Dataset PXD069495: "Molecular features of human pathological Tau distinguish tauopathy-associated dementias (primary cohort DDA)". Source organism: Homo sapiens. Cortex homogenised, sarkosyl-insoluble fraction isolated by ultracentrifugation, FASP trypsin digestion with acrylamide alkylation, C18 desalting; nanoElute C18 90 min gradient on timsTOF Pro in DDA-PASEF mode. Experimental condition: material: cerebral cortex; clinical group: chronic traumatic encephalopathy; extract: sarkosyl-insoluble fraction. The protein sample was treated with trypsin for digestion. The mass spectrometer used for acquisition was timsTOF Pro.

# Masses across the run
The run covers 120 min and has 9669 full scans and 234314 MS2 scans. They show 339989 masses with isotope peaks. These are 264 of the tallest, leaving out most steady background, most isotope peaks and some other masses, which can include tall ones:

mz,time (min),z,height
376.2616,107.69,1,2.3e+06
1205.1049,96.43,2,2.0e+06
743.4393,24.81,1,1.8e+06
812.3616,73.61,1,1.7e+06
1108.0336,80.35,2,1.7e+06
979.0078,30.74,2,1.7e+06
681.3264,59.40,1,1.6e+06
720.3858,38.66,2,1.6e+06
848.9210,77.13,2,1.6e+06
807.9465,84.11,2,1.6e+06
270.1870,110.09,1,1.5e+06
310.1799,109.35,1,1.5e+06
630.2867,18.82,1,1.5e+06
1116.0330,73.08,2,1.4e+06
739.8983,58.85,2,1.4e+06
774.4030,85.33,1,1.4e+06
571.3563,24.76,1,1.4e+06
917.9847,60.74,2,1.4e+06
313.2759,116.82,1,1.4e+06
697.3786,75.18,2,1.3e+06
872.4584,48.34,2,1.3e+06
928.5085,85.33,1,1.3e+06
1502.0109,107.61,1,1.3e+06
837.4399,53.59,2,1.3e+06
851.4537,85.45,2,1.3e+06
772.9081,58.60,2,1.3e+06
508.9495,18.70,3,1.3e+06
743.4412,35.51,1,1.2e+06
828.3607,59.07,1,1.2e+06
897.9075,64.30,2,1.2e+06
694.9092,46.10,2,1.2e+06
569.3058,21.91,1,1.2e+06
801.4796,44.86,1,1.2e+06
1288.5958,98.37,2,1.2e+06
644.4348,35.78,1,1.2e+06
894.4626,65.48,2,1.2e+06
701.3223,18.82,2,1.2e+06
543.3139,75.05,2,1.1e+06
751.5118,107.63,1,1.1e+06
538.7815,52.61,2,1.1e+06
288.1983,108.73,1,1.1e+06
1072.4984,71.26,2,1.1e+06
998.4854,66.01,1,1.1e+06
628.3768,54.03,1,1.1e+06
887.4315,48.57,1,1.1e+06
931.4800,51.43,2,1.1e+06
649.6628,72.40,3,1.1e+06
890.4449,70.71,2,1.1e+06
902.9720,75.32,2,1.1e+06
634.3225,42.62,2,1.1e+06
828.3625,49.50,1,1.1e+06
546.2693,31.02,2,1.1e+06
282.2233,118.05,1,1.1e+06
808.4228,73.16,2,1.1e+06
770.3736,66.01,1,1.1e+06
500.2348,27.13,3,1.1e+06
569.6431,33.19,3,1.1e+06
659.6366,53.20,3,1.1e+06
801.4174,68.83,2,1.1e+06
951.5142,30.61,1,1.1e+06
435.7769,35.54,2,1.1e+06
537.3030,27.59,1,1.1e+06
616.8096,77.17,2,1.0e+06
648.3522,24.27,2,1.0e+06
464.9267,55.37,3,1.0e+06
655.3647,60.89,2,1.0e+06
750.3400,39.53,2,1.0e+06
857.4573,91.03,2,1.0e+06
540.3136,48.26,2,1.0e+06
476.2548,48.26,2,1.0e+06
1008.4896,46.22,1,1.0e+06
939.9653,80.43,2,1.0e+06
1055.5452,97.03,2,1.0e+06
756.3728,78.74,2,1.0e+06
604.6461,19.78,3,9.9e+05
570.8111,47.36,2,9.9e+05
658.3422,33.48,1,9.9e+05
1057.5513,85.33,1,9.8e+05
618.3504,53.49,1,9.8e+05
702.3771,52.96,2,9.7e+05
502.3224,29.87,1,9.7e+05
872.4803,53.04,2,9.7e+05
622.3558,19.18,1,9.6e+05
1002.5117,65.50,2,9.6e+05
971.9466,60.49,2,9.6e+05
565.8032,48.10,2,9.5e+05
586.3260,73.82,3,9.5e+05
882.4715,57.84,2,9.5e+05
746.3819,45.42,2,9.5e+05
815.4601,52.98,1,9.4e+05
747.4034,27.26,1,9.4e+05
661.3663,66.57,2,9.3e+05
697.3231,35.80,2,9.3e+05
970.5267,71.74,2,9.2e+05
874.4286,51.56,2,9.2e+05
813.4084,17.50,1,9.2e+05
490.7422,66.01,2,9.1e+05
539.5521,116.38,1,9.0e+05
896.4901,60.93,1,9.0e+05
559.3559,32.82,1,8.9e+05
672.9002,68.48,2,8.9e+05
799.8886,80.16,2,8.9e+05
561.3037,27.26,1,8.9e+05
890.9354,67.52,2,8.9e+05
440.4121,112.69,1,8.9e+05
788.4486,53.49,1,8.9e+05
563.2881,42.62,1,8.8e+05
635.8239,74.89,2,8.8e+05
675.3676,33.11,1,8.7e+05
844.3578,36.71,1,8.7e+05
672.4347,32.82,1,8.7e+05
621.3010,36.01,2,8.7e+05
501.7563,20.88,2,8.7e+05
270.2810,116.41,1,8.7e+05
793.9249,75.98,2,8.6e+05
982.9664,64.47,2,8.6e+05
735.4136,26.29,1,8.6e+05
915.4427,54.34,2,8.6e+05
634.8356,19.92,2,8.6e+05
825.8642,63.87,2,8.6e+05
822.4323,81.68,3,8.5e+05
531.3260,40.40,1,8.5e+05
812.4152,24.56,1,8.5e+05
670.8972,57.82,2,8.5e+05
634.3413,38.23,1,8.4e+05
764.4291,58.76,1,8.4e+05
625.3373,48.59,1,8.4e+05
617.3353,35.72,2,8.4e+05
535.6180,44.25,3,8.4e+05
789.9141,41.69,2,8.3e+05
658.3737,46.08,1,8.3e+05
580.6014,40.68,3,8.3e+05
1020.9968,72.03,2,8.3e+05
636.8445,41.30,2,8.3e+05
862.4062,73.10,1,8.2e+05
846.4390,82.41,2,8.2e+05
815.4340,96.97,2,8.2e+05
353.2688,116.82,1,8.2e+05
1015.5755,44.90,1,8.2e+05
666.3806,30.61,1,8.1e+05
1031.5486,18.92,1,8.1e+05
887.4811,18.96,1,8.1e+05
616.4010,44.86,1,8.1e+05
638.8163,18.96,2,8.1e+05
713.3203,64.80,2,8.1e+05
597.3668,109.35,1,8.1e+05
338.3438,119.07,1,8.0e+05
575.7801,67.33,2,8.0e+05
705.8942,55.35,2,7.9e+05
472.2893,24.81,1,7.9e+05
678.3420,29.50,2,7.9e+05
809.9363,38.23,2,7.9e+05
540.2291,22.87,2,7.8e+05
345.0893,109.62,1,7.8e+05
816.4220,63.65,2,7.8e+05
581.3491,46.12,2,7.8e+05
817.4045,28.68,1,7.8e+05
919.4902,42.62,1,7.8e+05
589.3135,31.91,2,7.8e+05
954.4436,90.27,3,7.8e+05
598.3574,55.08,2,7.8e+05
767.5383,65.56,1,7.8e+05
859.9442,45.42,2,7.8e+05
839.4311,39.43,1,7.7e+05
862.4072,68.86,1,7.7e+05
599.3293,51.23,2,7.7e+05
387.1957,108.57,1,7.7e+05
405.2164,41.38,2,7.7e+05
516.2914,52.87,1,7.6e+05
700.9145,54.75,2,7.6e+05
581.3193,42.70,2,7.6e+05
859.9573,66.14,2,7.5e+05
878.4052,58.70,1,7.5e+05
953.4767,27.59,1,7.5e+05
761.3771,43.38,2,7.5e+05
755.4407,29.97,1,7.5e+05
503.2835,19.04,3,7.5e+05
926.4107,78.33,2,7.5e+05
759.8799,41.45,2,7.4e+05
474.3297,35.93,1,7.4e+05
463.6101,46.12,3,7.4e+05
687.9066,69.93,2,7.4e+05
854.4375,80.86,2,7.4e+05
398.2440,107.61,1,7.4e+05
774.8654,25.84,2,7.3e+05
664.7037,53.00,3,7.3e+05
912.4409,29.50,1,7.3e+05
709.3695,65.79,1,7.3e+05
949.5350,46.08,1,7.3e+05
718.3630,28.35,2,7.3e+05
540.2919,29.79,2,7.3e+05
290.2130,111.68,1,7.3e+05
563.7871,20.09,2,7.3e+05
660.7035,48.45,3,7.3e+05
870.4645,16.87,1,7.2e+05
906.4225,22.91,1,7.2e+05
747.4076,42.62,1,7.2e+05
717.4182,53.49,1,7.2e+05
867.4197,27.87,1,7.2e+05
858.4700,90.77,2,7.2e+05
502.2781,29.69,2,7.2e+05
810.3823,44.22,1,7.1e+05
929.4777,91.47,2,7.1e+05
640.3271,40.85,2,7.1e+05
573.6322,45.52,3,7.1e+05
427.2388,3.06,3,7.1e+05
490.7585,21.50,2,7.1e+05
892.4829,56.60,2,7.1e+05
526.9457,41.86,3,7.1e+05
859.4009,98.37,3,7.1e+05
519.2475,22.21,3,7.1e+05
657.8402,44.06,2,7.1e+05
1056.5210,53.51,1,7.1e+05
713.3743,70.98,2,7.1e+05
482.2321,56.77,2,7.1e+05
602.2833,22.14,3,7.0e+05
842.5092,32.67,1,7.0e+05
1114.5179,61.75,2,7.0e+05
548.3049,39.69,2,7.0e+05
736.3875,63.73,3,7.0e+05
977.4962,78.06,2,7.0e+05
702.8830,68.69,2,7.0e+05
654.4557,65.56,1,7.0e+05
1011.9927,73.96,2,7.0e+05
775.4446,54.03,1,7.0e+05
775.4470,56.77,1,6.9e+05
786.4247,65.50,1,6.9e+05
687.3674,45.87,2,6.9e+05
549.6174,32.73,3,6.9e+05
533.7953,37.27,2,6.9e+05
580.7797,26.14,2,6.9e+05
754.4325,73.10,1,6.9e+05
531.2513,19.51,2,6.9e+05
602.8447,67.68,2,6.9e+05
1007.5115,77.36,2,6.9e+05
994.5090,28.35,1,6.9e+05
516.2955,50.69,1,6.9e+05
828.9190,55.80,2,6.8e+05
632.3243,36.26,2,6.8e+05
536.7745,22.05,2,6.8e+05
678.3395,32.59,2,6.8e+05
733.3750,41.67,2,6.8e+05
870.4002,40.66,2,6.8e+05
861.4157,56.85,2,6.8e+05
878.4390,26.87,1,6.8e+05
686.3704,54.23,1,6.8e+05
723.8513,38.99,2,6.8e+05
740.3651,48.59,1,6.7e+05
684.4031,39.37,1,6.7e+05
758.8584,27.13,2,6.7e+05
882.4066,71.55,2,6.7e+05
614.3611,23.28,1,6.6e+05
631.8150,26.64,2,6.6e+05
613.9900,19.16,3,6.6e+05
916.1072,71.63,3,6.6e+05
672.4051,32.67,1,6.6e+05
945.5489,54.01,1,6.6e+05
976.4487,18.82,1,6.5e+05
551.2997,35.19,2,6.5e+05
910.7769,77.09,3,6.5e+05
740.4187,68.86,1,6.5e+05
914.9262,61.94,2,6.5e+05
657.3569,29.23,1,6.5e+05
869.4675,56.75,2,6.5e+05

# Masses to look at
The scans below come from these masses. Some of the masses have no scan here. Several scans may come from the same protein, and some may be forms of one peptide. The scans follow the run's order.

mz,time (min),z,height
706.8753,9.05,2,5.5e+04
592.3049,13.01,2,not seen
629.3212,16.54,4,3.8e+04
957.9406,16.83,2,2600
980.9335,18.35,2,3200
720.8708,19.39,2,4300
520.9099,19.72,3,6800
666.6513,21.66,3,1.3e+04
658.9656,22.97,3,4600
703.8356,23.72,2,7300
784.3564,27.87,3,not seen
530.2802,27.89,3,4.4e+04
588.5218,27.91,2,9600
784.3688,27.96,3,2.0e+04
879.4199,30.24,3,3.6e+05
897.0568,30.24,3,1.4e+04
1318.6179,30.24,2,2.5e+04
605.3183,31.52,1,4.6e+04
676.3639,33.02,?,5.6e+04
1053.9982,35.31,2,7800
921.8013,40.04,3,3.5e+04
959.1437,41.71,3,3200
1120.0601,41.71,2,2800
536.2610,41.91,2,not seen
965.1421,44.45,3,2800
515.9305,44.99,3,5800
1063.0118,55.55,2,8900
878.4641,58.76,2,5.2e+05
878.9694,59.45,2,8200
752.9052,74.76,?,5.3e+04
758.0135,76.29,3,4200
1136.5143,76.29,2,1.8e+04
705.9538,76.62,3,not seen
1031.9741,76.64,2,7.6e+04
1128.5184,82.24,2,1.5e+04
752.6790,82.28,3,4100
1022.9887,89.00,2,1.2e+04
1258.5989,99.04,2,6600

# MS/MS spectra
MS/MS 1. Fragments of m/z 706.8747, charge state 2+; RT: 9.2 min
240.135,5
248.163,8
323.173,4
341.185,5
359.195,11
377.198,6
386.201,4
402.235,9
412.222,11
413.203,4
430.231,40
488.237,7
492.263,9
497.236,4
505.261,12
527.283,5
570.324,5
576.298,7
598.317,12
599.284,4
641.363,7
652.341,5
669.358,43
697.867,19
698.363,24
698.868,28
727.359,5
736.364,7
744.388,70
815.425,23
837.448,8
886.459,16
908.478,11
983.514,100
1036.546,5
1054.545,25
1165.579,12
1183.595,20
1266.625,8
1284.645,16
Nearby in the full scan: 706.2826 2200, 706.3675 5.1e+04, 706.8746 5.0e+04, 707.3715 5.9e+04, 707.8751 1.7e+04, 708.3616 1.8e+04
Fragment assignments:
* 248.16 = y2 +TK
* 377.20 = y3 +E
* 505.26 = y4 +Q
* 576.30 = y5 +A
* 744.39 = y7 +PA
* 815.43 = y8 +A
* 886.46 = y9 +A
* 983.51 = y10 +P
* 492.26 = y10++
* 1054.55 = y11 +A
* 1183.60 = y12 +E
* 1284.65 = y13 +T
* 359.20 = b3 +KTE
* 430.23 = b4 +A
* 527.28 = b5 +P
* 598.32 = b6 +A
* 669.36 = b7 +A
* 837.45 = b9 +PA
* 908.48 = b10 +A
* 1036.55 = b11 +Q
* 1165.58 = b12 +E
* 1266.63 = b13 +T
* 488.24 = y4-NH3
* 727.36 = y7-NH3
* 341.19 = b3-H2O
* 412.22 = b4-H2O
* 413.20 = b4-NH3
* 652.34 = b7-NH3
* 402.24 = a4
* 570.32 = a6
* 641.36 = a7
* 697.87 = precursor-H2O++
* 698.36 = precursor-NH3++
* 240.14 = APA internal
* 497.24 = PAAQE internal
* 698.87 = precursor-NH3++ isotope
ID: KTEAPAAPAAQETK
Certainty: 0.99

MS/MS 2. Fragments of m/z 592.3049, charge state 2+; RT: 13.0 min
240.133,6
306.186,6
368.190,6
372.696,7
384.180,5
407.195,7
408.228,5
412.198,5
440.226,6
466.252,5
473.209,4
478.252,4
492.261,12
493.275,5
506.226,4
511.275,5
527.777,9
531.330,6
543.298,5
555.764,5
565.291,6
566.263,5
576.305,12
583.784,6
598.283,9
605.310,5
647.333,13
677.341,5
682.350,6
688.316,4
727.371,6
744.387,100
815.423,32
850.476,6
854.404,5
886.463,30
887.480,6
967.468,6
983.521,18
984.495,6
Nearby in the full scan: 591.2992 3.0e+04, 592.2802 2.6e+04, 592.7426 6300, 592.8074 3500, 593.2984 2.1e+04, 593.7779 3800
Against scan 1, this peptide measures about 229.14 Da lighter. The peaks in common include scan 1's y5, y7, y8, y9, y10 and y10++.
Fragment assignments:
* 576.31 = y5
* 647.33 = y6 +A
* 744.39 = y7 +P
* 372.70 = y7++
* 815.42 = y8 +A
* 886.46 = y9 +A
* 983.52 = y10 +P
* 492.26 = y10++
* 527.78 = y11++ +A
* 727.37 = y7-NH3
* 583.78 = precursor-NH3++
* 240.13 = APA internal
* 368.19 = PAAQ internal
* 598.28 = PAAQET internal
ID: EAPAAPAAQETK
Certainty: 0.99

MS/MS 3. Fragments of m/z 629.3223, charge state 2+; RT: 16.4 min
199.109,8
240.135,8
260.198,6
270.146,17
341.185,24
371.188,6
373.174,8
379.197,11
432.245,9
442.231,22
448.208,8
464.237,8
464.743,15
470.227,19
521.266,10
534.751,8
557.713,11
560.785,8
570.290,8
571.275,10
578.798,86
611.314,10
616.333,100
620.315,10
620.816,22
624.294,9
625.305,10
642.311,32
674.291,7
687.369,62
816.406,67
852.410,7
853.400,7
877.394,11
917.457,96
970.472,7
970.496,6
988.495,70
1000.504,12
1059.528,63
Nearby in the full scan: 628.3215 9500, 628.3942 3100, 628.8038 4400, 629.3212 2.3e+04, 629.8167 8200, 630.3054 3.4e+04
Fragment assignments:
* 432.25 = y4
* 616.33 = y6 +PS
* 687.37 = y7 +A
* 816.41 = y8 +E
* 917.46 = y9 +T
* 988.50 = y10 +A
* 1059.53 = y11 +A
* 578.80 = y12++ +P
* 199.11 = b2 +TP
* 270.15 = b3 +A
* 341.19 = b4 +A
* 442.23 = b5 +T
* 571.28 = b6 +E
* 642.31 = b7 +A
* 521.27 = y11-H2O++
* 570.29 = y12-NH3++
* 624.29 = b7-H2O
* 620.32 = precursor-H2O++
* 620.82 = precursor-NH3++
* 240.14 = PAA internal
* 373.17 = AATE internal
* 470.23 = PAATE internal
ID: TPAATEAPSSTPK
Certainty: 0.99

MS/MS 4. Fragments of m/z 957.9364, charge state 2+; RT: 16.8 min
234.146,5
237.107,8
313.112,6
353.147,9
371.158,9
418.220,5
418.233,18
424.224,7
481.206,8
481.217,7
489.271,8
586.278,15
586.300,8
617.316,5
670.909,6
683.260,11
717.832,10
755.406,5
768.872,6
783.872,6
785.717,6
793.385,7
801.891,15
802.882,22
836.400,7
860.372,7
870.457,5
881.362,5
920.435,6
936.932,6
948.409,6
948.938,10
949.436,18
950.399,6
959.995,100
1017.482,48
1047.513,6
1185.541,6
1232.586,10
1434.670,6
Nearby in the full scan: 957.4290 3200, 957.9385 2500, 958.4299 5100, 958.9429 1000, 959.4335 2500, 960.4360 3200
Fragment assignments:
* 234.15 = y2 +SK
* 418.23 = y4 +PS
* 489.27 = y5 +A
* 920.44 = y10
* 1017.48 = y11 +P
* 1434.67 = y15
* 717.83 = y15++
* 801.89 = y17++ +PA
* 313.11 = b4
* 481.21 = b6 +PA
* 683.26 = b8 +SD
* 793.39 = y17-NH3++
* 881.36 = b10-NH3
* 948.94 = precursor-H2O++
* 949.44 = precursor-NH3++
* 371.16 = PASD internal
ID: S[Dehydrated]DGAPASDSKPGSSEAAPSSK
Certainty: 0.20
Close rivals: SD[Dehydrated]GAPASDSKPGSSEAAPSSK, probability 0.20
The peaks do not settle the modification site.

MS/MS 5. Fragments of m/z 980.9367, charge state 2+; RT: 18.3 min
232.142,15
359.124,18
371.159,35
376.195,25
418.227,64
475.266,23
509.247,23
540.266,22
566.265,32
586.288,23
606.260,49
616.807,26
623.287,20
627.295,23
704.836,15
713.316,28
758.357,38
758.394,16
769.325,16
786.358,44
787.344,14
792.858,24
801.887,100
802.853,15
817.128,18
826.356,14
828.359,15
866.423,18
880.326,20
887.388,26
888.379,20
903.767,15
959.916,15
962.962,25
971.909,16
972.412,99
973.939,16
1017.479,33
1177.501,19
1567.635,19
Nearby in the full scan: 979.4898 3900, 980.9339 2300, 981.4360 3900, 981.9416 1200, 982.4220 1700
Fragment assignments: nothing assigned
ID: unassigned

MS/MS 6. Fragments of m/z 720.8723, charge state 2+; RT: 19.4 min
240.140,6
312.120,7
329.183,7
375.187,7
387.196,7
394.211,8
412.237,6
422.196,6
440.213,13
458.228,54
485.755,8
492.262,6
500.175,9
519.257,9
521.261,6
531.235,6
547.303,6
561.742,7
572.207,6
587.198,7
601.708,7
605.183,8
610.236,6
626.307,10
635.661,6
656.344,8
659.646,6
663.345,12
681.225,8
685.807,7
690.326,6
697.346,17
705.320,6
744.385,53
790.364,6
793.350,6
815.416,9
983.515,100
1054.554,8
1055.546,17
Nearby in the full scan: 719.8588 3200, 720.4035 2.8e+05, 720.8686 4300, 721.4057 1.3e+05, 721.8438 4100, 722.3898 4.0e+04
Fragment assignments:
* 744.39 = y7
* 815.42 = y8 +A
* 983.52 = y10 +PA
* 492.26 = y10++
* 1054.55 = y11 +A
* 458.23 = b4
* 626.31 = b6 +PA
* 697.35 = b7 +A
* 519.26 = y11-NH3++
* 440.21 = b4-H2O
ID: K[Formyl]TEAPAAPAAQETK
Certainty: 0.15
Close rivals: [Formyl]-KTEAPAAPAAQETK, probability 0.10; KT[Formyl]EAPAAPAAQETK, probability 0.05
The peaks do not settle the modification site.

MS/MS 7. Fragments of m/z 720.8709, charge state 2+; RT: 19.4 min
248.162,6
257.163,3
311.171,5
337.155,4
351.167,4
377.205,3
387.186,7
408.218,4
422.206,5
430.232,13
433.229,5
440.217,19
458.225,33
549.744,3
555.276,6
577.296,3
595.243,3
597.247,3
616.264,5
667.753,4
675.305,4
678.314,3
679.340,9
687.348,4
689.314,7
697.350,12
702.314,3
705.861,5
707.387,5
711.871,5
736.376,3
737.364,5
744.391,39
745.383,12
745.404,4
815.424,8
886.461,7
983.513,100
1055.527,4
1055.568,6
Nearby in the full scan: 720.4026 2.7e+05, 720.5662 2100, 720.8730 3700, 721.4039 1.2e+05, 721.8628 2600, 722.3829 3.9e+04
Fragment assignments:
* 248.16 = y2 +TK
* 377.21 = y3 +E
* 744.39 = y7
* 815.42 = y8 +A
* 408.22 = y8++
* 886.46 = y9 +A
* 983.51 = y10 +P
* 387.19 = b3 +K[Formyl]TE
* 458.23 = b4 +A
* 555.28 = b5 +P
* 697.35 = b7 +AA
* 433.23 = b9++ +PA
* 440.22 = b4-H2O
* 679.34 = b7-H2O
* 430.23 = a4
* 711.87 = precursor-H2O++
* 311.17 = APAA internal
ID: K[Formyl]TEAPAAPAAQETK
Certainty: 0.40
Close rivals: [Formyl]-KTEAPAAPAAQETK, probability 0.40; KT[Formyl]EAPAAPAAQETK, probability 0.05
The peaks do not settle the modification site.

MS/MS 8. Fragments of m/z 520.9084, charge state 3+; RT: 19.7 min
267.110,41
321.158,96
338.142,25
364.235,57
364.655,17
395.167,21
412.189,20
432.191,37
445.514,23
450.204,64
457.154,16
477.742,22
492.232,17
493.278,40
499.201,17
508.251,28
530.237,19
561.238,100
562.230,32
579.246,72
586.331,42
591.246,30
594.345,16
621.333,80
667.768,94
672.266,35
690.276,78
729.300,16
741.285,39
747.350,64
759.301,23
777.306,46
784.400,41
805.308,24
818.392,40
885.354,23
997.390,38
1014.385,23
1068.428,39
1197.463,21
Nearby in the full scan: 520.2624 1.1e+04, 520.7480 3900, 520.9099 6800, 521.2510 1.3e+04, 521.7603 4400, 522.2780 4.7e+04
Fragment assignments:
* 321.16 = y2 +C[Propionamide]K
* 450.20 = y3 +E
* 579.25 = y4 +E
* 690.28 = y5 +E[Dehydrated]
* 777.31 = y6 +S
* 997.39 = y8 +GY
* 499.20 = y8++
* 1068.43 = y9 +A
* 1197.46 = y10 +E
* 667.77 = y11++ +H
* 445.51 = y11+++
* 364.24 = b3 +IIH
* 493.28 = b4 +E
* 621.33 = b6 +AG
* 784.40 = b7 +Y
* 432.19 = y3-H2O
* 561.24 = y4-H2O
* 672.27 = y5-H2O
* 759.30 = y6-H2O
* 267.11 = HE internal
* 395.17 = HEAG internal
* 457.15 = SE[Dehydrated]EE internal
ID: IIHEAGYSE[Dehydrated]EEC[Propionamide]K
Certainty: 0.75
Close rivals: IIHEAGYSEE[Dehydrated]EC[Propionamide]K, probability 0.10
The peaks do not settle the modification site.

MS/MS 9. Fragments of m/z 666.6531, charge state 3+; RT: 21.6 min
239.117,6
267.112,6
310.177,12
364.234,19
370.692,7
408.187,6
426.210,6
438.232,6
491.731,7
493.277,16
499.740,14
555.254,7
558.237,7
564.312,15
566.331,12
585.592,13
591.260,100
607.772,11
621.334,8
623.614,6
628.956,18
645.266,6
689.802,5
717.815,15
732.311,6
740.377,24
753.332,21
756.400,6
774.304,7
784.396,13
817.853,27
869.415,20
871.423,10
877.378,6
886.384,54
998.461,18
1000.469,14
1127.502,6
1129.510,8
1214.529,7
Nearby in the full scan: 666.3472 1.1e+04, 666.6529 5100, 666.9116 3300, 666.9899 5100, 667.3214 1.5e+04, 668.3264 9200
Fragment assignments:
* 310.18 = y2 +YK
* 438.23 = y3 +Q
* 566.33 = y4 +K
* 740.38 = y5 +C[Propionamide]
* 370.69 = y5++
* 869.42 = y6 +E
* 998.46 = y7 +E
* 499.74 = y7++
* 1127.50 = y8 +E
* 1214.53 = y9 +S
* 607.77 = y9++
* 717.82 = y11++ +GY
* 753.33 = y12++ +A
* 817.85 = y13++ +E
* 886.38 = y14++ +H
* 591.26 = y14+++
* 628.96 = y15+++ +I
* 364.23 = b3 +IIH
* 493.28 = b4 +E
* 564.31 = b5 +A
* 621.33 = b6 +G
* 784.40 = b7 +Y
* 871.42 = b8 +S
* 1000.47 = b9 +E
* 1129.51 = b10 +E
* 426.21 = y6-H2O++
* 555.25 = y8-H2O++
* 877.38 = y14-H2O++
* 491.73 = b9-H2O++
* 756.40 = a7
ID: IIHEAGYSEEEC[Propionamide]KQYK
Certainty: 0.99

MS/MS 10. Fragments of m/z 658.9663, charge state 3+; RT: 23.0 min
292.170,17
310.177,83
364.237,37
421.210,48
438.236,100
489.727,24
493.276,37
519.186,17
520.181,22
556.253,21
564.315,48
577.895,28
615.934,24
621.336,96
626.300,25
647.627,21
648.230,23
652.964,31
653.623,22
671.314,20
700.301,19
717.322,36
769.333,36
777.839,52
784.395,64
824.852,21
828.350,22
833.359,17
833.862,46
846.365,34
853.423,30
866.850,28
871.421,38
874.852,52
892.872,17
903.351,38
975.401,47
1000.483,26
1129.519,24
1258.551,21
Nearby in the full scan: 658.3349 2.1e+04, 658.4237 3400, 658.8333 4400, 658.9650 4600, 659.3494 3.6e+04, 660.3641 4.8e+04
Compared with scan 9, this peptide measures about 23.06 Da lighter. Shared peaks include that scan's b5, b6, b7, b8, b9, b10, y2 and y3. Moved by the same mass, divided by the ion's charge: scan 9's y5 to 717.32, y6 to 846.37, y7 to 975.40, y14++ to 874.85.
Fragment assignments:
* 310.18 = y2 +YK
* 438.24 = y3 +Q
* 717.32 = y5 +C[Trioxidation]K
* 846.37 = y6 +E
* 975.40 = y7 +E
* 874.85 = y14++
* 364.24 = b3 +IIH
* 493.28 = b4 +E
* 564.32 = b5 +A
* 621.34 = b6 +G
* 784.40 = b7 +Y
* 871.42 = b8 +S
* 1000.48 = b9 +E
* 1129.52 = b10 +E
* 1258.55 = b11 +E
* 769.33 = b13++ +C[Trioxidation]K
* 833.36 = b14++ +Q
* 421.21 = y3-NH3
* 700.30 = y5-NH3
* 828.35 = y6-H2O
* 853.42 = b8-H2O
* 556.25 = b10-H2O++
* 824.85 = b14-NH3++
* 652.96 = precursor-H2O+++
ID: IIHEAGYSEEEC[Trioxidation]KQYK
Certainty: 0.60

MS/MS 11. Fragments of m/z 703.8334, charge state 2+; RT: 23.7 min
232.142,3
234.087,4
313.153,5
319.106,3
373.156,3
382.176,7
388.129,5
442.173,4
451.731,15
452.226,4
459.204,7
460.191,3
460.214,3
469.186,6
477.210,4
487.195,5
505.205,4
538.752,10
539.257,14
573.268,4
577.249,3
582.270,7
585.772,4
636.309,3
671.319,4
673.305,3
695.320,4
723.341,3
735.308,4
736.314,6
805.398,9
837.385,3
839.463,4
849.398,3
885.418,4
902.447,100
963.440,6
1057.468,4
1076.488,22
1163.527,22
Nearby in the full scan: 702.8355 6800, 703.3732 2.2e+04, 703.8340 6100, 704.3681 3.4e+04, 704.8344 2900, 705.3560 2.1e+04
Fragment assignments:
* 232.14 = y2 +GR
* 805.40 = y7
* 902.45 = y8 +P
* 451.73 = y8++
* 1076.49 = y9 +C[Propionamide]
* 538.75 = y9++
* 1163.53 = y10 +S
* 582.27 = y10++
* 505.21 = b5
* 885.42 = y8-NH3
* 573.27 = y10-H2O++
* 313.15 = b4-H2O
* 487.20 = b5-H2O
* 477.21 = a5
* 695.32 = precursor-NH3++
* 373.16 = C[Propionamide]PT internal
* 671.32 = PTC[Propionamide]QAV internal
ID: GSVSC[Propionamide]PTC[Propionamide]QAVGR
Certainty: 0.90

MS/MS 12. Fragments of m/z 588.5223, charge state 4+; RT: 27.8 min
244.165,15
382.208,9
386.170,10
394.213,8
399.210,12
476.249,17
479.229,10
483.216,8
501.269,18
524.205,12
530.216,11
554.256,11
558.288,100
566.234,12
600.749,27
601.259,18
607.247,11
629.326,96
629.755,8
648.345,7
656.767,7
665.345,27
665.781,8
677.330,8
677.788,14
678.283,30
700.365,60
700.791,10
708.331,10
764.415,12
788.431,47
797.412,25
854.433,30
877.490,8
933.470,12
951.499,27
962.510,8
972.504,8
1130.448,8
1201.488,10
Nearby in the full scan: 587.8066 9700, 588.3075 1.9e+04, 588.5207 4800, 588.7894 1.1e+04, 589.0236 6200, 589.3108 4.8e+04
Fragment assignments:
* 244.17 = y2 +PK
* 501.27 = y5 +GEA
* 558.29 = y6 +G
* 629.33 = y7 +A
* 700.37 = y8 +A
* 797.41 = y9 +P
* 399.21 = y9++
* 854.43 = y10 +G
* 951.50 = y11 +P
* 476.25 = y11++
* 1130.45 = b10
* 629.76 = b11++ +Q
* 700.79 = b13++ +AA
* 933.47 = y11-H2O
* 656.77 = b12-NH3++
* 386.17 = QEQ internal
ID: AEPPKAPEQEQAAPGPAAGGEAPK and an iron(III) ion in place of three protons (+52.911 Da), position not fixed by the fragments
Certainty: 0.40

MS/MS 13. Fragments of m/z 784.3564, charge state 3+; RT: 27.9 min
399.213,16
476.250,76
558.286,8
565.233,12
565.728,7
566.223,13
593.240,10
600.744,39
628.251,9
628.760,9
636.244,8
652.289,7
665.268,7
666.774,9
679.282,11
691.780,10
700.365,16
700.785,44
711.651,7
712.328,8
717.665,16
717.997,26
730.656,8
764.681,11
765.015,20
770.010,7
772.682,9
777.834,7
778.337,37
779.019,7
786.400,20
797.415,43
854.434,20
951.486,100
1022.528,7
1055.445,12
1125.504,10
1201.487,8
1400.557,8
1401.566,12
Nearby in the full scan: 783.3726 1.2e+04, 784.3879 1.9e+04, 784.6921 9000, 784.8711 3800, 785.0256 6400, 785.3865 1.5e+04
Fragment assignments:
* 558.29 = y6
* 700.37 = y8 +AA
* 797.42 = y9 +P
* 399.21 = y9++
* 854.43 = y10 +G
* 951.49 = y11 +P
* 476.25 = y11++
* 1022.53 = y12 +A
* 717.67 = y22+++
* 565.73 = b10++
* 665.27 = b12++ +QA
* 1400.56 = b13 +A
* 700.79 = b13++
* 777.83 = b15++ +PG
* 691.78 = b13-H2O++
* 778.34 = precursor-H2O+++
* 718.00 = y22+++ isotope
* 1401.57 = b13 isotope
ID: AEPPKAPEQEQAAPGPAAGGEAPK with an iron(III) ion in place of three protons (+52.911 Da) (unlocalised)
Certainty: 0.40

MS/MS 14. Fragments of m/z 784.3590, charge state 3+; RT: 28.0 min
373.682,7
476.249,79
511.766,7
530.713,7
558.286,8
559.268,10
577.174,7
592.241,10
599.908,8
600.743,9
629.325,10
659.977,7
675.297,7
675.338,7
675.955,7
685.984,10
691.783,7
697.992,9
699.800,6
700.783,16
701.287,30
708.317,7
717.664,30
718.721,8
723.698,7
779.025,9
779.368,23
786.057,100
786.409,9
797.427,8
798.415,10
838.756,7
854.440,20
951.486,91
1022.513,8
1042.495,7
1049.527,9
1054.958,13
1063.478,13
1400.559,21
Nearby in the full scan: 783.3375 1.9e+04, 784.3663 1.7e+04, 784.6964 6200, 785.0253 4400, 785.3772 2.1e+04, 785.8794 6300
Fragment assignments:
* 558.29 = y6
* 629.33 = y7 +A
* 854.44 = y10 +GPA
* 951.49 = y11 +P
* 476.25 = y11++
* 511.77 = y12++ +A
* 1049.53 = y22++
* 1400.56 = b13
* 700.78 = b13++
* 691.78 = b13-H2O++
ID: AEPPKAPEQEQAAPGPAAGGEAPK with an iron(III) ion in place of three protons (+52.911 Da); the site is not settled
Certainty: 0.40

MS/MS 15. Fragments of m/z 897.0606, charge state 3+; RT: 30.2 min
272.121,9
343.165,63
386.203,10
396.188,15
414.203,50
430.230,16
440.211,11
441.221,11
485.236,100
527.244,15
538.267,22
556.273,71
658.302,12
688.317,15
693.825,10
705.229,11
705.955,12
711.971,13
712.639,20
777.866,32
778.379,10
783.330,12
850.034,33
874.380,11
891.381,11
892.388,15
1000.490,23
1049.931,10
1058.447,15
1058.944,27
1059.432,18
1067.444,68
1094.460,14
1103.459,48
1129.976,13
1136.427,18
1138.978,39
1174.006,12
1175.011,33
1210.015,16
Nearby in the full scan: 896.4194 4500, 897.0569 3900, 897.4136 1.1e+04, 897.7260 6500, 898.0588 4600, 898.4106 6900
Fragment assignments:
* 430.23 = y4
* 688.32 = y6 +EE
* 1000.49 = y9 +PSK
* 658.30 = y12++ +GEE
* 693.83 = y13++ +A
* 777.87 = y15++ +PA
* 1067.44 = y21++
* 1174.01 = y24++ +AAA
* 272.12 = b3 +AAE
* 343.17 = b4 +A
* 414.20 = b5 +A
* 485.24 = b6 +A
* 556.27 = b7 +A
* 1058.45 = y21-H2O++
* 1058.94 = y21-NH3++
* 1094.46 = y22-NH3++
* 1129.98 = y23-NH3++
* 396.19 = b5-H2O
* 538.27 = b7-H2O
* 386.20 = a5
* 891.38 = precursor-NH3+++
ID: AAEAAAAPAESAAPAAGEEPSKEEGEPK with an iron(III) ion in place of three protons (+52.911 Da) (unlocalised)
Certainty: 0.40

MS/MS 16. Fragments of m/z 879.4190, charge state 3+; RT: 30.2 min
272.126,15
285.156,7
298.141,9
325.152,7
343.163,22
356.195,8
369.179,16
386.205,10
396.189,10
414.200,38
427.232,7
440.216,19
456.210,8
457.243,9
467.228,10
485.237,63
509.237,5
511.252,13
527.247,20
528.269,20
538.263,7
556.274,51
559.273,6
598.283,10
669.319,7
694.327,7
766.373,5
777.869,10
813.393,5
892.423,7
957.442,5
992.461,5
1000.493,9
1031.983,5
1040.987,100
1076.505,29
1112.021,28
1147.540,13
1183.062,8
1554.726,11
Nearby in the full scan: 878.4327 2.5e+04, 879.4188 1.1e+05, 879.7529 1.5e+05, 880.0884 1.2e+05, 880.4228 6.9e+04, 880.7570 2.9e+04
Fragment assignments:
* 559.27 = y5
* 1000.49 = y9
* 1554.73 = y15
* 777.87 = y15++
* 813.39 = y16++ +A
* 892.42 = y18++ +SA
* 992.46 = y20++ +AE
* 1040.99 = y21++ +P
* 1076.51 = y22++ +A
* 1112.02 = y23++ +A
* 1147.54 = y24++ +A
* 1183.06 = y25++ +A
* 272.13 = b3 +AAE
* 343.16 = b4 +A
* 414.20 = b5 +A
* 485.24 = b6 +A
* 556.27 = b7 +A
* 1031.98 = y21-H2O++
* 325.15 = b4-H2O
* 396.19 = b5-H2O
* 467.23 = b6-H2O
* 538.26 = b7-H2O
* 386.21 = a5
* 457.24 = a6
* 285.16 = AAAA internal
* 298.14 = PAE internal
* 369.18 = APAE internal
* 456.21 = PAESA internal
* 527.25 = PAESAA internal
ID: AAEAAAAPAESAAPAAGEEPSKEEGEPK
Certainty: 0.90

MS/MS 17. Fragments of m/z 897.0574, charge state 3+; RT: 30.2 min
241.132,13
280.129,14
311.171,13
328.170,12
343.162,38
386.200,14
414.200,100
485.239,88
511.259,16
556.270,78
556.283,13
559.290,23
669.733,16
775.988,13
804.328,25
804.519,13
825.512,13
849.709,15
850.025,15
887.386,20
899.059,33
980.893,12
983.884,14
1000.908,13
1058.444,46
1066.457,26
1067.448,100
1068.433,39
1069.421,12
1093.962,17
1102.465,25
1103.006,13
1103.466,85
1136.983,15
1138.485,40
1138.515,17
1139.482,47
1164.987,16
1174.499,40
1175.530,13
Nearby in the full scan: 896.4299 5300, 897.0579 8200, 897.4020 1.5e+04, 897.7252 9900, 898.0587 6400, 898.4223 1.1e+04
Fragment assignments:
* 804.33 = y15++
* 1067.45 = y21++
* 1138.49 = y23++ +AA
* 343.16 = b4
* 414.20 = b5 +A
* 485.24 = b6 +A
* 556.27 = b7 +A
* 1058.44 = y21-H2O++
* 1093.96 = y22-H2O++
* 311.17 = AAAP internal
ID: AAEAAAAPAESAAPAAGEEPSKEEGEPK plus an iron(III) ion in place of three protons (+52.911 Da), site not determined
Certainty: 0.40

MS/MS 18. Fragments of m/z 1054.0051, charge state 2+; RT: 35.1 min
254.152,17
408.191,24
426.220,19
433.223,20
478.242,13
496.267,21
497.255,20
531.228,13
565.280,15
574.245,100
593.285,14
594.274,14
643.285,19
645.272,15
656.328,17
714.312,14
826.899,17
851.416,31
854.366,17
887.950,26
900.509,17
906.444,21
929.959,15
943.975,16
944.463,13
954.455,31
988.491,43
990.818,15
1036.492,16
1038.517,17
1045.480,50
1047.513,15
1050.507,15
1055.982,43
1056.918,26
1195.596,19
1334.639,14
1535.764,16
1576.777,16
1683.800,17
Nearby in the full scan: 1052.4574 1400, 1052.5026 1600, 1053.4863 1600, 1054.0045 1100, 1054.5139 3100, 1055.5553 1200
Fragment assignments:
* 574.25 = y6
* 645.27 = y7 +A
* 1195.60 = y12
* 954.46 = y20++
* 851.42 = b18++
* 943.98 = b20++ +AN
* 408.19 = b5-NH3
* 478.24 = b6-H2O
* 565.28 = b7-H2O
* 1683.80 = b18-H2O
* 1045.48 = precursor-NH3++
ID: AQGPAASAEEPKPVEAPAANSD
Certainty: 0.70

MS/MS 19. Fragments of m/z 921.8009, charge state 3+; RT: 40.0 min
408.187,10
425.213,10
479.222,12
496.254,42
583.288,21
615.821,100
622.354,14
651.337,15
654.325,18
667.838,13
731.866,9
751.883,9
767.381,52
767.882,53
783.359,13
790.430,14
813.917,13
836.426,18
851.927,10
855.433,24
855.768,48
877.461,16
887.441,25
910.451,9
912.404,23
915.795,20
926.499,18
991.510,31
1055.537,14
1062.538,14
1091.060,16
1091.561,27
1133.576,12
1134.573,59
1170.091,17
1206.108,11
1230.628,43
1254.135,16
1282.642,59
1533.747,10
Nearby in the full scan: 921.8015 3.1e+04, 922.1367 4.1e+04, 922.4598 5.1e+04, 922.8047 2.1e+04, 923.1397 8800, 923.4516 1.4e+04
Fragment assignments:
* 790.43 = y7
* 877.46 = y8 +S
* 991.51 = y9 +N
* 1062.54 = y10 +A
* 1133.58 = y11 +A
* 1230.63 = y12 +P
* 615.82 = y12++
* 651.34 = y13++ +A
* 813.92 = y16++ +PVE
* 926.50 = y18++ +PK
* 1055.54 = y20++ +EE
* 1091.06 = y21++ +A
* 1134.57 = y22++ +S
* 1170.09 = y23++ +A
* 1254.14 = y25++ +PA
* 836.43 = y25+++
* 1282.64 = y26++ +G
* 855.43 = y26+++
* 425.21 = b5
* 496.25 = b6 +A
* 583.29 = b7 +S
* 654.33 = b8 +A
* 783.36 = b9 +E
* 912.40 = b10 +E
* 731.87 = b15++
* 1533.75 = b16 +A
* 767.38 = b16++
* 408.19 = b5-NH3
* 479.22 = b6-NH3
* 915.80 = precursor-H2O+++
* 622.35 = PKPVEA internal
* 767.88 = b16++ isotope
* 855.77 = y26+++ isotope
* 1091.56 = y21++ isotope
ID: AQGPAASAEEPKPVEAPAANSDQTVTVK
Certainty: 0.99

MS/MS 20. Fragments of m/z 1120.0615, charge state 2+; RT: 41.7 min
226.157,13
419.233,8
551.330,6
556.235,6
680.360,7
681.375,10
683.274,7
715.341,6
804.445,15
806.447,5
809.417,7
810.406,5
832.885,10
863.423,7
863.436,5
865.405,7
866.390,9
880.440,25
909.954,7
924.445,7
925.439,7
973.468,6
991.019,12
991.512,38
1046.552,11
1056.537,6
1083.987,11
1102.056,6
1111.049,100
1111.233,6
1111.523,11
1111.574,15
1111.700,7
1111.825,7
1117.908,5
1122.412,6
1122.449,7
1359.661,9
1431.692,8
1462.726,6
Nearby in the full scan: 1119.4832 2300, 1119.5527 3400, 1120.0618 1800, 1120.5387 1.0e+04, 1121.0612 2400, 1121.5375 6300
Fragment assignments:
* 804.45 = y7
* 1359.66 = y13
* 991.02 = y19++
* 680.36 = b6
* 809.42 = b7 +E
* 880.44 = b8 +A
* 832.89 = b16++
* 1046.55 = b20++
* 863.42 = b8-NH3
* 924.45 = b18-NH3++
* 973.47 = b19-H2O++
* 1111.05 = precursor-H2O++
* 1111.52 = precursor-NH3++
* 556.24 = PAANSD internal
ID: EEPKPVEAPAANSDQTVTVKE
Certainty: 0.85

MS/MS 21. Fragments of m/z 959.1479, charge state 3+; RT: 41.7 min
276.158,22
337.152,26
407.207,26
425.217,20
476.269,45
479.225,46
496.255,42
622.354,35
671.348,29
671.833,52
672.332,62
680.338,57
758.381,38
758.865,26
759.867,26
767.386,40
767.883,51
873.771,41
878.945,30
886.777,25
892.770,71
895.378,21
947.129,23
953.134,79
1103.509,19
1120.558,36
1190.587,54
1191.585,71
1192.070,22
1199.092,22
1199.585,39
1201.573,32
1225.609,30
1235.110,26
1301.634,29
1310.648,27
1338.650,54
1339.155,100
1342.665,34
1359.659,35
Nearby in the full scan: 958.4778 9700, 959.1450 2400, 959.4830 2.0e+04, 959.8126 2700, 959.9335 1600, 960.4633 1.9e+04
Fragment assignments: nothing assigned
ID: no confident match

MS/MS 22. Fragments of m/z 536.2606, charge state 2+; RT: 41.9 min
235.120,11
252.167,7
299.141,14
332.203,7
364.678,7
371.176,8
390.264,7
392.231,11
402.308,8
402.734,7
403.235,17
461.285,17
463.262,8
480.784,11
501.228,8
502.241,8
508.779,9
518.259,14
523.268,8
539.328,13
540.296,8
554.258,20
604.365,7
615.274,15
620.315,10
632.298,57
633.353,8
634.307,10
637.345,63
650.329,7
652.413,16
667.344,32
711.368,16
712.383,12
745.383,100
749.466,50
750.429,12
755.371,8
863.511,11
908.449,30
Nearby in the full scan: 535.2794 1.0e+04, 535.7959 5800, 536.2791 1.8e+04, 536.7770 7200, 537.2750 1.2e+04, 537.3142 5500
Fragment assignments:
* 403.24 = y3 +LDR
* 518.26 = y4 +D
* 632.30 = y5 +N
* 745.38 = y6 +L
* 908.45 = y7 +Y
* 554.26 = b4
* 501.23 = y4-NH3
* 615.27 = y5-NH3
* 364.68 = y6-NH3++
* 299.14 = a2
ID: YYLNDLDR
Certainty: 0.99

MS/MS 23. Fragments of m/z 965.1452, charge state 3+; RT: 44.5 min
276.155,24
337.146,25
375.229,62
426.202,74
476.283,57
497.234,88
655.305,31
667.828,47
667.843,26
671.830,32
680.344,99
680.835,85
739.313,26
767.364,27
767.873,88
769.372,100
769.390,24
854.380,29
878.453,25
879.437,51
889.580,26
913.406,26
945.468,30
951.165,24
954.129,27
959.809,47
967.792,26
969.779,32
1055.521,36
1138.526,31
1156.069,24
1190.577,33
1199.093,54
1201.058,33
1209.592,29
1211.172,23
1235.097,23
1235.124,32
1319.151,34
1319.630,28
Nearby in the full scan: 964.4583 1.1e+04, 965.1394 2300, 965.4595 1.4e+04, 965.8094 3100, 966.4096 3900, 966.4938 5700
Fragment assignments:
* 276.16 = y2 +KE
* 375.23 = y3 +V
* 680.34 = y13++
* 878.45 = y17++
* 1055.52 = y20++ +EPK
* 1199.09 = y23++ +SAE
* 879.44 = y26+++ +PAA
* 426.20 = b5
* 497.23 = b6 +A
* 655.31 = b8 +SA
* 913.41 = b10 +EE
* 1138.53 = b12 +PK
* 667.83 = b14++ +PV
* 767.87 = b16++ +EA
* 1209.59 = b25++
* 671.83 = y13-NH3++
* 1190.58 = y23-NH3++
* 337.15 = b4-H2O
* 1201.06 = b25-NH3++
ID: AQ[Deamidated]GPAASAEEPKPVEAPAANSDQTVTVKE
Certainty: 0.75

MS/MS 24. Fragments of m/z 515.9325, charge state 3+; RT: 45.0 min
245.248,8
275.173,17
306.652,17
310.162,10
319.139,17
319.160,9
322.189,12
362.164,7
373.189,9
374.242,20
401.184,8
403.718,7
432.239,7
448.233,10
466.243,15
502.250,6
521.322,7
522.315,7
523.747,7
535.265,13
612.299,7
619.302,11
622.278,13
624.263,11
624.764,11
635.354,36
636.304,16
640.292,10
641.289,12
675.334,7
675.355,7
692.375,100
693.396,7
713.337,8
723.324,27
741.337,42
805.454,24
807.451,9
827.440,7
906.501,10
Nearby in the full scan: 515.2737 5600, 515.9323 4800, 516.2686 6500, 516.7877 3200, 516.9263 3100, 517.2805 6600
Fragment assignments:
* 275.17 = y3 +AGK
* 374.24 = y4 +V
* 635.35 = y6 +NF
* 692.38 = y7 +G
* 805.45 = y8 +L
* 906.50 = y9 +T
* 322.19 = b3 +AHL
* 466.24 = b5 +GS
* 640.29 = b6 +C[Propionamide]
* 741.34 = b7 +T
* 675.36 = y7-NH3
* 448.23 = b5-H2O
* 622.28 = b6-H2O
* 723.32 = b7-H2O
* 362.16 = b7-H2O++
* 612.30 = a6
* 319.14 = GNF internal
ID: AHLGSC[Propionamide]TLGNFVAGK
Certainty: 0.99

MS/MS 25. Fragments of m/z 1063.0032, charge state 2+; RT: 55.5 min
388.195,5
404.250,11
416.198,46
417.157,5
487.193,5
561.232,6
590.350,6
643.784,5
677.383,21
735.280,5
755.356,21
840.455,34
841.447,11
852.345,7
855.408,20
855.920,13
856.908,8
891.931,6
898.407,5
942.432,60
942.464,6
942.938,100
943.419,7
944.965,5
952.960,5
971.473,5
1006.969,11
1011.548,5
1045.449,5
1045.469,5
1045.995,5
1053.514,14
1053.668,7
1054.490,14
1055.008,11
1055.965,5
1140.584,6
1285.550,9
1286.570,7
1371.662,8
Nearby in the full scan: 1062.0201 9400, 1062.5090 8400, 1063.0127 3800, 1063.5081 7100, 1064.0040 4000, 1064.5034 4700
Fragment assignments:
* 404.25 = y4
* 590.35 = y6 +SV
* 677.38 = y7 +S
* 840.46 = y8 +Y
* 855.41 = y16++
* 942.43 = y17++ +C[Propionamide]
* 416.20 = b3 +IQC[Propionamide]
* 755.36 = b6 +PNQ
* 1285.55 = b11
* 388.20 = a3
* 1054.49 = precursor-NH3++
* 942.94 = y17++ isotope
ID: IQC[Propionamide]PNQGC[Propionamide]EAVYSSVSGLK
Certainty: 0.90

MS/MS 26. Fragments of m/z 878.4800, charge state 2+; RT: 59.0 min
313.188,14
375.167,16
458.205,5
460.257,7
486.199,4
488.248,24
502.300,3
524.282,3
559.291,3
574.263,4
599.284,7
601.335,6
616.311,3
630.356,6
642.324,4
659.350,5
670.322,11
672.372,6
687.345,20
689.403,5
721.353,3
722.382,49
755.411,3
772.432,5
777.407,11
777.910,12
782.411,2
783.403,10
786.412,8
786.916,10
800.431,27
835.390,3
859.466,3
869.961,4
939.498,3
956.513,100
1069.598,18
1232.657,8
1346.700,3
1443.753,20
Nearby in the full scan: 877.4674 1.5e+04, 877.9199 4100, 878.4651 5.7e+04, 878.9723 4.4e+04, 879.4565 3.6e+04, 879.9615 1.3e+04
Fragment assignments:
* 502.30 = y4
* 630.36 = y5 +Q
* 859.47 = y7 +TQ
* 956.51 = y8 +P
* 1069.60 = y9 +I
* 1232.66 = y10 +Y
* 1346.70 = y11 +N
* 1443.75 = y12 +P
* 722.38 = y12++
* 786.41 = y13++ +Q
* 313.19 = b3 +IAQ
* 524.28 = b5 +PN
* 687.35 = b6 +Y
* 800.43 = b7 +I
* 939.50 = y8-NH3
* 777.41 = y13-H2O++
* 670.32 = b6-NH3
* 782.41 = b7-H2O
* 783.40 = b7-NH3
* 659.35 = a6
* 772.43 = a7
* 869.96 = precursor-NH3++
* 375.17 = PNY internal
* 488.25 = PNYI internal
* 777.91 = y13-H2O++ isotope
* 786.92 = y13++ isotope
ID: IAQPNYIPTQQDVLR
Certainty: 0.99

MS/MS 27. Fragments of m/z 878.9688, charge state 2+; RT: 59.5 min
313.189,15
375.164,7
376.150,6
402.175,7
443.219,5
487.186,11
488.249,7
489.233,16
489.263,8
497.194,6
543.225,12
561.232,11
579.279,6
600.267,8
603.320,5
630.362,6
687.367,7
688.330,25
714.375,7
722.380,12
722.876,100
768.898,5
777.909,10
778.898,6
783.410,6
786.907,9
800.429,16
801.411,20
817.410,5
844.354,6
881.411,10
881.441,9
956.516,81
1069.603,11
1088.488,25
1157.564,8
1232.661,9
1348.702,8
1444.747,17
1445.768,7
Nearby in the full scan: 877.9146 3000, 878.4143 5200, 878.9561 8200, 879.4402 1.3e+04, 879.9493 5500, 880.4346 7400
Against scan 26, the neutral mass is about 0.98 Da heavier. The peaks in common include scan 26's b3, y5, y8, y9 and y10. Shifted by that mass, divided by the ion's charge: that scan's b6 to 688.33, b7 to 801.41, y12 to 1444.75, y12++ to 722.88, y13++ to 786.91.
Fragment assignments:
* 630.36 = y5
* 956.52 = y8 +PTQ
* 1069.60 = y9 +I
* 1232.66 = y10 +Y
* 1444.75 = y12 +PN[Deamidated]
* 722.88 = y12++
* 786.91 = y13++ +Q
* 313.19 = b3 +IAQ
* 688.33 = b6 +PN[Deamidated]Y
* 801.41 = b7 +I
* 777.91 = y13-H2O++
* 783.41 = b7-H2O
* 881.44 = b8-NH3
* 376.15 = PN[Deamidated]Y internal
* 489.23 = PN[Deamidated]YI internal
ID: IAQPN[Deamidated]YIPTQQDVLR
Certainty: 0.85

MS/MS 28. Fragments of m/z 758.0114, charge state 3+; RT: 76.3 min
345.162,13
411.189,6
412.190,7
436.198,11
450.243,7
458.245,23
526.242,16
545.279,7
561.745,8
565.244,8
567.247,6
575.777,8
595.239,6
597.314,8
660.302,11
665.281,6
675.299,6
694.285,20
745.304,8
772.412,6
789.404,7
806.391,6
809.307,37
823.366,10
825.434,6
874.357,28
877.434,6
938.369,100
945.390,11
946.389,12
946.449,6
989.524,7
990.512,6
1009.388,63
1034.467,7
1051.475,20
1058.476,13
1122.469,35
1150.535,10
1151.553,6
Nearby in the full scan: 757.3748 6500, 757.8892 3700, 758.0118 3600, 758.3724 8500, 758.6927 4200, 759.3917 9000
Fragment assignments:
* 436.20 = y3 +M[Oxidation]NR
* 565.24 = y4 +E
* 694.29 = y5 +E
* 809.31 = y6 +D
* 938.37 = y7 +E
* 1009.39 = y8 +A
* 1122.47 = y9 +L
* 561.75 = y9++
* 345.16 = b3 +C[Propionamide]VA
* 458.25 = b4 +L
* 545.28 = b5 +S
* 660.30 = b6 +D
* 823.37 = b7 +Y
* 1051.48 = b9 +DL
* 1150.54 = b10 +V
* 874.36 = y7-CH4SO
* 945.39 = y8-CH4SO
* 1058.48 = y9-CH4SO
* 946.39 = y8-CH4SO isotope
ID: C[Propionamide]VALSDYDLVLAEDEEM[Oxidation]NR
Certainty: 0.99

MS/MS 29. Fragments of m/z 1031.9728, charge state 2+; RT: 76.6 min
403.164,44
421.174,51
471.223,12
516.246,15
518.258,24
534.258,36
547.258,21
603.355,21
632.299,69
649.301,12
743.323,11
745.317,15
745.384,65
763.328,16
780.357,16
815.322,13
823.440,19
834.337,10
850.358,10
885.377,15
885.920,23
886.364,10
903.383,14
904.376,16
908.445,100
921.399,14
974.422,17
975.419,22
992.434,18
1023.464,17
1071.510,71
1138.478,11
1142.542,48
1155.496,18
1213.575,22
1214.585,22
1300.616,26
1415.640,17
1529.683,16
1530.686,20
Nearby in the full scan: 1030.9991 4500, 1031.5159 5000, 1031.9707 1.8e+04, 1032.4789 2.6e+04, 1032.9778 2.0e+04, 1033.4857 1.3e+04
Compared with scan 22, this peptide measures about 991.42 Da heavier. The peaks in common include scan 22's y4, y5, y6 and y7.
Fragment assignments:
* 518.26 = y4
* 632.30 = y5 +N
* 745.38 = y6 +L
* 908.45 = y7 +Y
* 1071.51 = y8 +Y
* 1142.54 = y9 +A
* 1213.58 = y10 +A
* 1300.62 = y11 +S
* 1415.64 = y12 +D
* 1529.68 = y13 +N
* 885.92 = y15++ +QL
* 421.17 = b3 +EYQ
* 534.26 = b4 +L
* 763.33 = b6 +ND
* 850.36 = b7 +S
* 921.40 = b8 +A
* 992.43 = b9 +A
* 1155.50 = b10 +Y
* 403.16 = b3-H2O
* 516.25 = b4-H2O
* 745.32 = b6-H2O
* 903.38 = b8-H2O
* 904.38 = b8-NH3
* 974.42 = b9-H2O
* 1138.48 = b10-NH3
* 1023.46 = precursor-NH3++
* 471.22 = QLND internal
* 1214.59 = y10 isotope
* 1530.69 = y13 isotope
ID: EYQLNDSAAYYLNDLDR
Certainty: 0.99

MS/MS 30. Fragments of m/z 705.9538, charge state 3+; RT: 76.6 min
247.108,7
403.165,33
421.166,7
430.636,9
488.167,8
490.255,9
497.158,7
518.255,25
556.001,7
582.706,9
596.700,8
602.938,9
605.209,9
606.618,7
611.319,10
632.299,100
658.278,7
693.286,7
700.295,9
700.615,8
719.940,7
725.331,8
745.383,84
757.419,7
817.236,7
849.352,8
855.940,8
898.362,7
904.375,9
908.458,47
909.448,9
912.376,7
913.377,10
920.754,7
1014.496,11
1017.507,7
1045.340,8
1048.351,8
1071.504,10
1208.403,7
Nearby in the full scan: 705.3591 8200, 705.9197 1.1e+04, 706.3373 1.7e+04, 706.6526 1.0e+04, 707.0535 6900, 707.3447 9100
Fragment assignments:
* 518.26 = y4
* 632.30 = y5 +N
* 745.38 = y6 +L
* 908.46 = y7 +Y
* 1071.50 = y8 +Y
* 912.38 = y15++
* 421.17 = b3 +EYQ
* 1045.34 = b9
* 1208.40 = b10 +Y
* 403.17 = b3-H2O
ID: EYQLNDSAAYYLNDLDR, carrying an iron(III) ion in place of three protons (+52.911 Da) at an undetermined site
Certainty: 0.40

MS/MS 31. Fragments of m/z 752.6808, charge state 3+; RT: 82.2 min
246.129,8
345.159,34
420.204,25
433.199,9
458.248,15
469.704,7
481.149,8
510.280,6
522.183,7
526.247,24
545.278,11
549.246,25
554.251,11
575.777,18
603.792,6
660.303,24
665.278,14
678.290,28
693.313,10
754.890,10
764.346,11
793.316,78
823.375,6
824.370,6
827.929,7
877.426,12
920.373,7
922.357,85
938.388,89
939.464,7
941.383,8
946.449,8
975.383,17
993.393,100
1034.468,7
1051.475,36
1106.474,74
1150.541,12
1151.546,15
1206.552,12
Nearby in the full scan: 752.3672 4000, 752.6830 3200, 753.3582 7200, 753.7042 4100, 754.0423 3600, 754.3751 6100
Against scan 28, the neutral mass is about 15.99 Da lighter. Recurring here: that scan's b3, b4, b5, b6, b7, b9 and b10. Shifted by that mass: scan 28's y3 to 420.20, y4 to 549.25, y5 to 678.29, y6 to 793.32, y7 to 922.36.
Fragment assignments:
* 420.20 = y3 +MNR
* 549.25 = y4 +E
* 678.29 = y5 +E
* 793.32 = y6 +D
* 922.36 = y7 +E
* 993.39 = y8 +A
* 1106.47 = y9 +L
* 345.16 = b3 +C[Propionamide]VA
* 458.25 = b4 +L
* 545.28 = b5 +S
* 660.30 = b6 +D
* 823.38 = b7 +Y
* 938.39 = b8 +D
* 1051.48 = b9 +L
* 1150.54 = b10 +V
* 975.38 = y8-H2O
* 920.37 = b8-H2O
* 246.13 = a2
* 1151.55 = b10 isotope
ID: C[Propionamide]VALSDYDLVLAEDEEMNR
Certainty: 0.99

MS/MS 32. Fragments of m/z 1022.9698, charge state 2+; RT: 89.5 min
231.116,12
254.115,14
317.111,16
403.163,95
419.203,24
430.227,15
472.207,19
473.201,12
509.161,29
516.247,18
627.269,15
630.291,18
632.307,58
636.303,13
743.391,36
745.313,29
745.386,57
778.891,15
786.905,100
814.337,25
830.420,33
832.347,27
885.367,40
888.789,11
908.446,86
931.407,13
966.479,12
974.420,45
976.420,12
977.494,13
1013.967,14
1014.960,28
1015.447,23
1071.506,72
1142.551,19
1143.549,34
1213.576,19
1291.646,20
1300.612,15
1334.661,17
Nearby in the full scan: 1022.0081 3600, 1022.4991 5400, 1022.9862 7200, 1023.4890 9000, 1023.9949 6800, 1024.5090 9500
Against scan 29, the neutral mass is about 18.01 Da lighter. Shared peaks include that scan's y5, y6, y7, y8, y9, y10 and y11. Moved by the same mass: scan 29's b3 to 403.16, b4 to 516.25, b6 to 745.31, b7 to 832.35, b9 to 974.42.
Fragment assignments:
* 632.31 = y5
* 745.39 = y6 +L
* 908.45 = y7 +Y
* 1071.51 = y8 +Y
* 1142.55 = y9 +A
* 1213.58 = y10 +A
* 1300.61 = y11 +S
* 403.16 = b3 +[Glu->pyro-Glu]-EYQ
* 516.25 = b4 +L
* 630.29 = b5 +N
* 745.31 = b6 +D
* 832.35 = b7 +S
* 974.42 = b9 +AA
* 814.34 = b7-H2O
* 885.37 = b8-H2O
* 1013.97 = precursor-H2O++
* 317.11 = NDS internal
ID: [Glu->pyro-Glu]-EYQLNDSAAYYLNDLDR
Certainty: 0.75

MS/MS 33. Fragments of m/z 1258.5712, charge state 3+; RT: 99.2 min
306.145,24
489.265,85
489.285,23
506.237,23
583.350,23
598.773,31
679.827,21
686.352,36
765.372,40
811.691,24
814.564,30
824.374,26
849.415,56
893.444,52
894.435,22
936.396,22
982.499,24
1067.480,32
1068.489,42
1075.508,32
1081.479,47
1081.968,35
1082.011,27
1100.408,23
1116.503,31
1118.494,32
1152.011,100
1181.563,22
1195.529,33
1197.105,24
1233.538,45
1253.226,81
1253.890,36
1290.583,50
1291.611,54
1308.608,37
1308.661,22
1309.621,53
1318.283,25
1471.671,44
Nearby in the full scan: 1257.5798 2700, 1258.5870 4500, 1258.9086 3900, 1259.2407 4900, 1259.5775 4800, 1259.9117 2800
Fragment assignments:
* 489.27 = y4
* 765.37 = y6 +FE
* 893.44 = y7 +Q
* 1067.48 = y8 +C[Propionamide]
* 1195.53 = y9 +Q
* 1308.61 = y10 +I
* 1471.67 = y11 +Y
* 686.35 = b6
* 849.42 = b7 +Y
* 1075.51 = b9 +PE
* 1309.62 = b11 +YA
* 1152.01 = y19-H2O++
* 1291.61 = b11-H2O
* 306.15 = AAY internal
* 1068.49 = y8 isotope
ID: SPLTIC[Propionamide]YPEYAGSNTYEEAAAYIQC[Propionamide]QFEDLNK
Certainty: 0.90

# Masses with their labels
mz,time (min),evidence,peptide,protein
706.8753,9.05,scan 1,KTEAPAAPAAQETK,BASP1
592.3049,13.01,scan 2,EAPAAPAAQETK,BASP1
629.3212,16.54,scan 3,TPAATEAPSSTPK,BASP1
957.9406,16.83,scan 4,S[Dehydrated]DGAPASDSKPGSSEAAPSSK (only a guess),"BASP1, if the peptide is right"
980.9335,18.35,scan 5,not assigned,-
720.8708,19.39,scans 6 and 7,K[Formyl]TEAPAAPAAQETK (site uncertain),BASP1
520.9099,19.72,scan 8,IIHEAGYSE[Dehydrated]EEC[Propionamide]K (site uncertain),GNAI1
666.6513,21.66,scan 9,IIHEAGYSEEEC[Propionamide]KQYK,GNAI1
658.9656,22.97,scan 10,IIHEAGYSEEEC[Trioxidation]KQYK (uncertain),"GNAI1, if the peptide is right"
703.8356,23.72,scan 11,GSVSC[Propionamide]PTC[Propionamide]QAVGR,ZNF512
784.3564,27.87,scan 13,AEPPKAPEQEQAAPGPAAGGEAPK with an iron(III) ion in place of three protons (+52.911 Da); the site is not settled (only a guess),"BASP1, if the peptide is right"
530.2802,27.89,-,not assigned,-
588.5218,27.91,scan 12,"AEPPKAPEQEQAAPGPAAGGEAPK, carrying an iron(III) ion in place of three protons (+52.911 Da) at an undetermined site (only a guess)","BASP1, if the peptide is right"
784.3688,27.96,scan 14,"AEPPKAPEQEQAAPGPAAGGEAPK, carrying an iron(III) ion in place of three protons (+52.911 Da) at an undetermined site (only a guess)","BASP1, if the peptide is right"
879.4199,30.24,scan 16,AAEAAAAPAESAAPAAGEEPSKEEGEPK,BASP1
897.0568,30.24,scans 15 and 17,AAEAAAAPAESAAPAAGEEPSKEEGEPK with an iron(III) ion in place of three protons (+52.911 Da) (unlocalised) (only a guess),"BASP1, if the peptide is right"
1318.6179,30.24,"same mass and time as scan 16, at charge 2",AAEAAAAPAESAAPAAGEEPSKEEGEPK,BASP1
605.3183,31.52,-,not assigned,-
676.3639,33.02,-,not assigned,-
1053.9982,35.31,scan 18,AQGPAASAEEPKPVEAPAANSD (uncertain),"BASP1, if the peptide is right"
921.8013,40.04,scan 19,AQGPAASAEEPKPVEAPAANSDQTVTVK,BASP1
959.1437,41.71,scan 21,not assigned,-
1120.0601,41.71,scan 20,EEPKPVEAPAANSDQTVTVKE,BASP1
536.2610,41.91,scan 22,YYLNDLDR,GNAI1 (or a close relative)
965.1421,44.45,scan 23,AQ[Deamidated]GPAASAEEPKPVEAPAANSDQTVTVKE (uncertain),"BASP1, if the peptide is right"
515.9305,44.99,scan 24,AHLGSC[Propionamide]TLGNFVAGK,ZNF512
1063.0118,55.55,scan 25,IQC[Propionamide]PNQGC[Propionamide]EAVYSSVSGLK,ZNF512
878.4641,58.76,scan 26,IAQPNYIPTQQDVLR,GNAI1
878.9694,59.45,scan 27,IAQPN[Deamidated]YIPTQQDVLR,GNAI1
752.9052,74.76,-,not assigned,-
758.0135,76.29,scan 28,C[Propionamide]VALSDYDLVLAEDEEM[Oxidation]NR,GNAI1 (or a close relative)
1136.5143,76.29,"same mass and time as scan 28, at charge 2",C[Propionamide]VALSDYDLVLAEDEEM[Oxidation]NR,GNAI1 (or a close relative)
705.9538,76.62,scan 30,EYQLNDSAAYYLNDLDR with an iron(III) ion in place of three protons (+52.911 Da) (unlocalised) (only a guess),"GNAI1 (or a close relative), if the peptide is right"
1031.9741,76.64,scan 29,EYQLNDSAAYYLNDLDR,GNAI1 (or a close relative)
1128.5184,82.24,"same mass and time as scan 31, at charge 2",C[Propionamide]VALSDYDLVLAEDEEMNR,GNAI1 (or a close relative)
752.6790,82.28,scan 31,C[Propionamide]VALSDYDLVLAEDEEMNR,GNAI1 (or a close relative)
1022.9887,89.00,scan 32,[Glu->pyro-Glu]-EYQLNDSAAYYLNDLDR (uncertain),"GNAI1 (or a close relative), if the peptide is right"
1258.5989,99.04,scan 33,SPLTIC[Propionamide]YPEYAGSNTYEEAAAYIQC[Propionamide]QFEDLNK,GNAI1

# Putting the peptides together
- Scans 1, 2, 3, 7, 16, 19 and 20: 6 peptides of Brain acid soluble protein 1 (BASP1, P80723). These scans cover residues 122-163 and 186-227 of its 227 residues. Scans 4, 6, 12, 13, 14, 15, 17, 18 and 23 may belong here too.
- Scans 8, 9, 22, 26, 27, 28, 29, 31 and 33: 7 peptides of Guanine nucleotide-binding protein G(i) subunit alpha-1 (GNAI1, P63096). These scans cover residues 55-70, 145-176, 224-242 and 281-312 of its 354 residues. 3 of the peptides could also come from a close relative. Scans 10, 30 and 32 may belong here too.
- Scans 11, 24 and 25: 3 peptides of Zinc finger protein 512 (ZNF512, Q96ME7). These scans cover residues 167-179 and 406-439 of its 567 residues.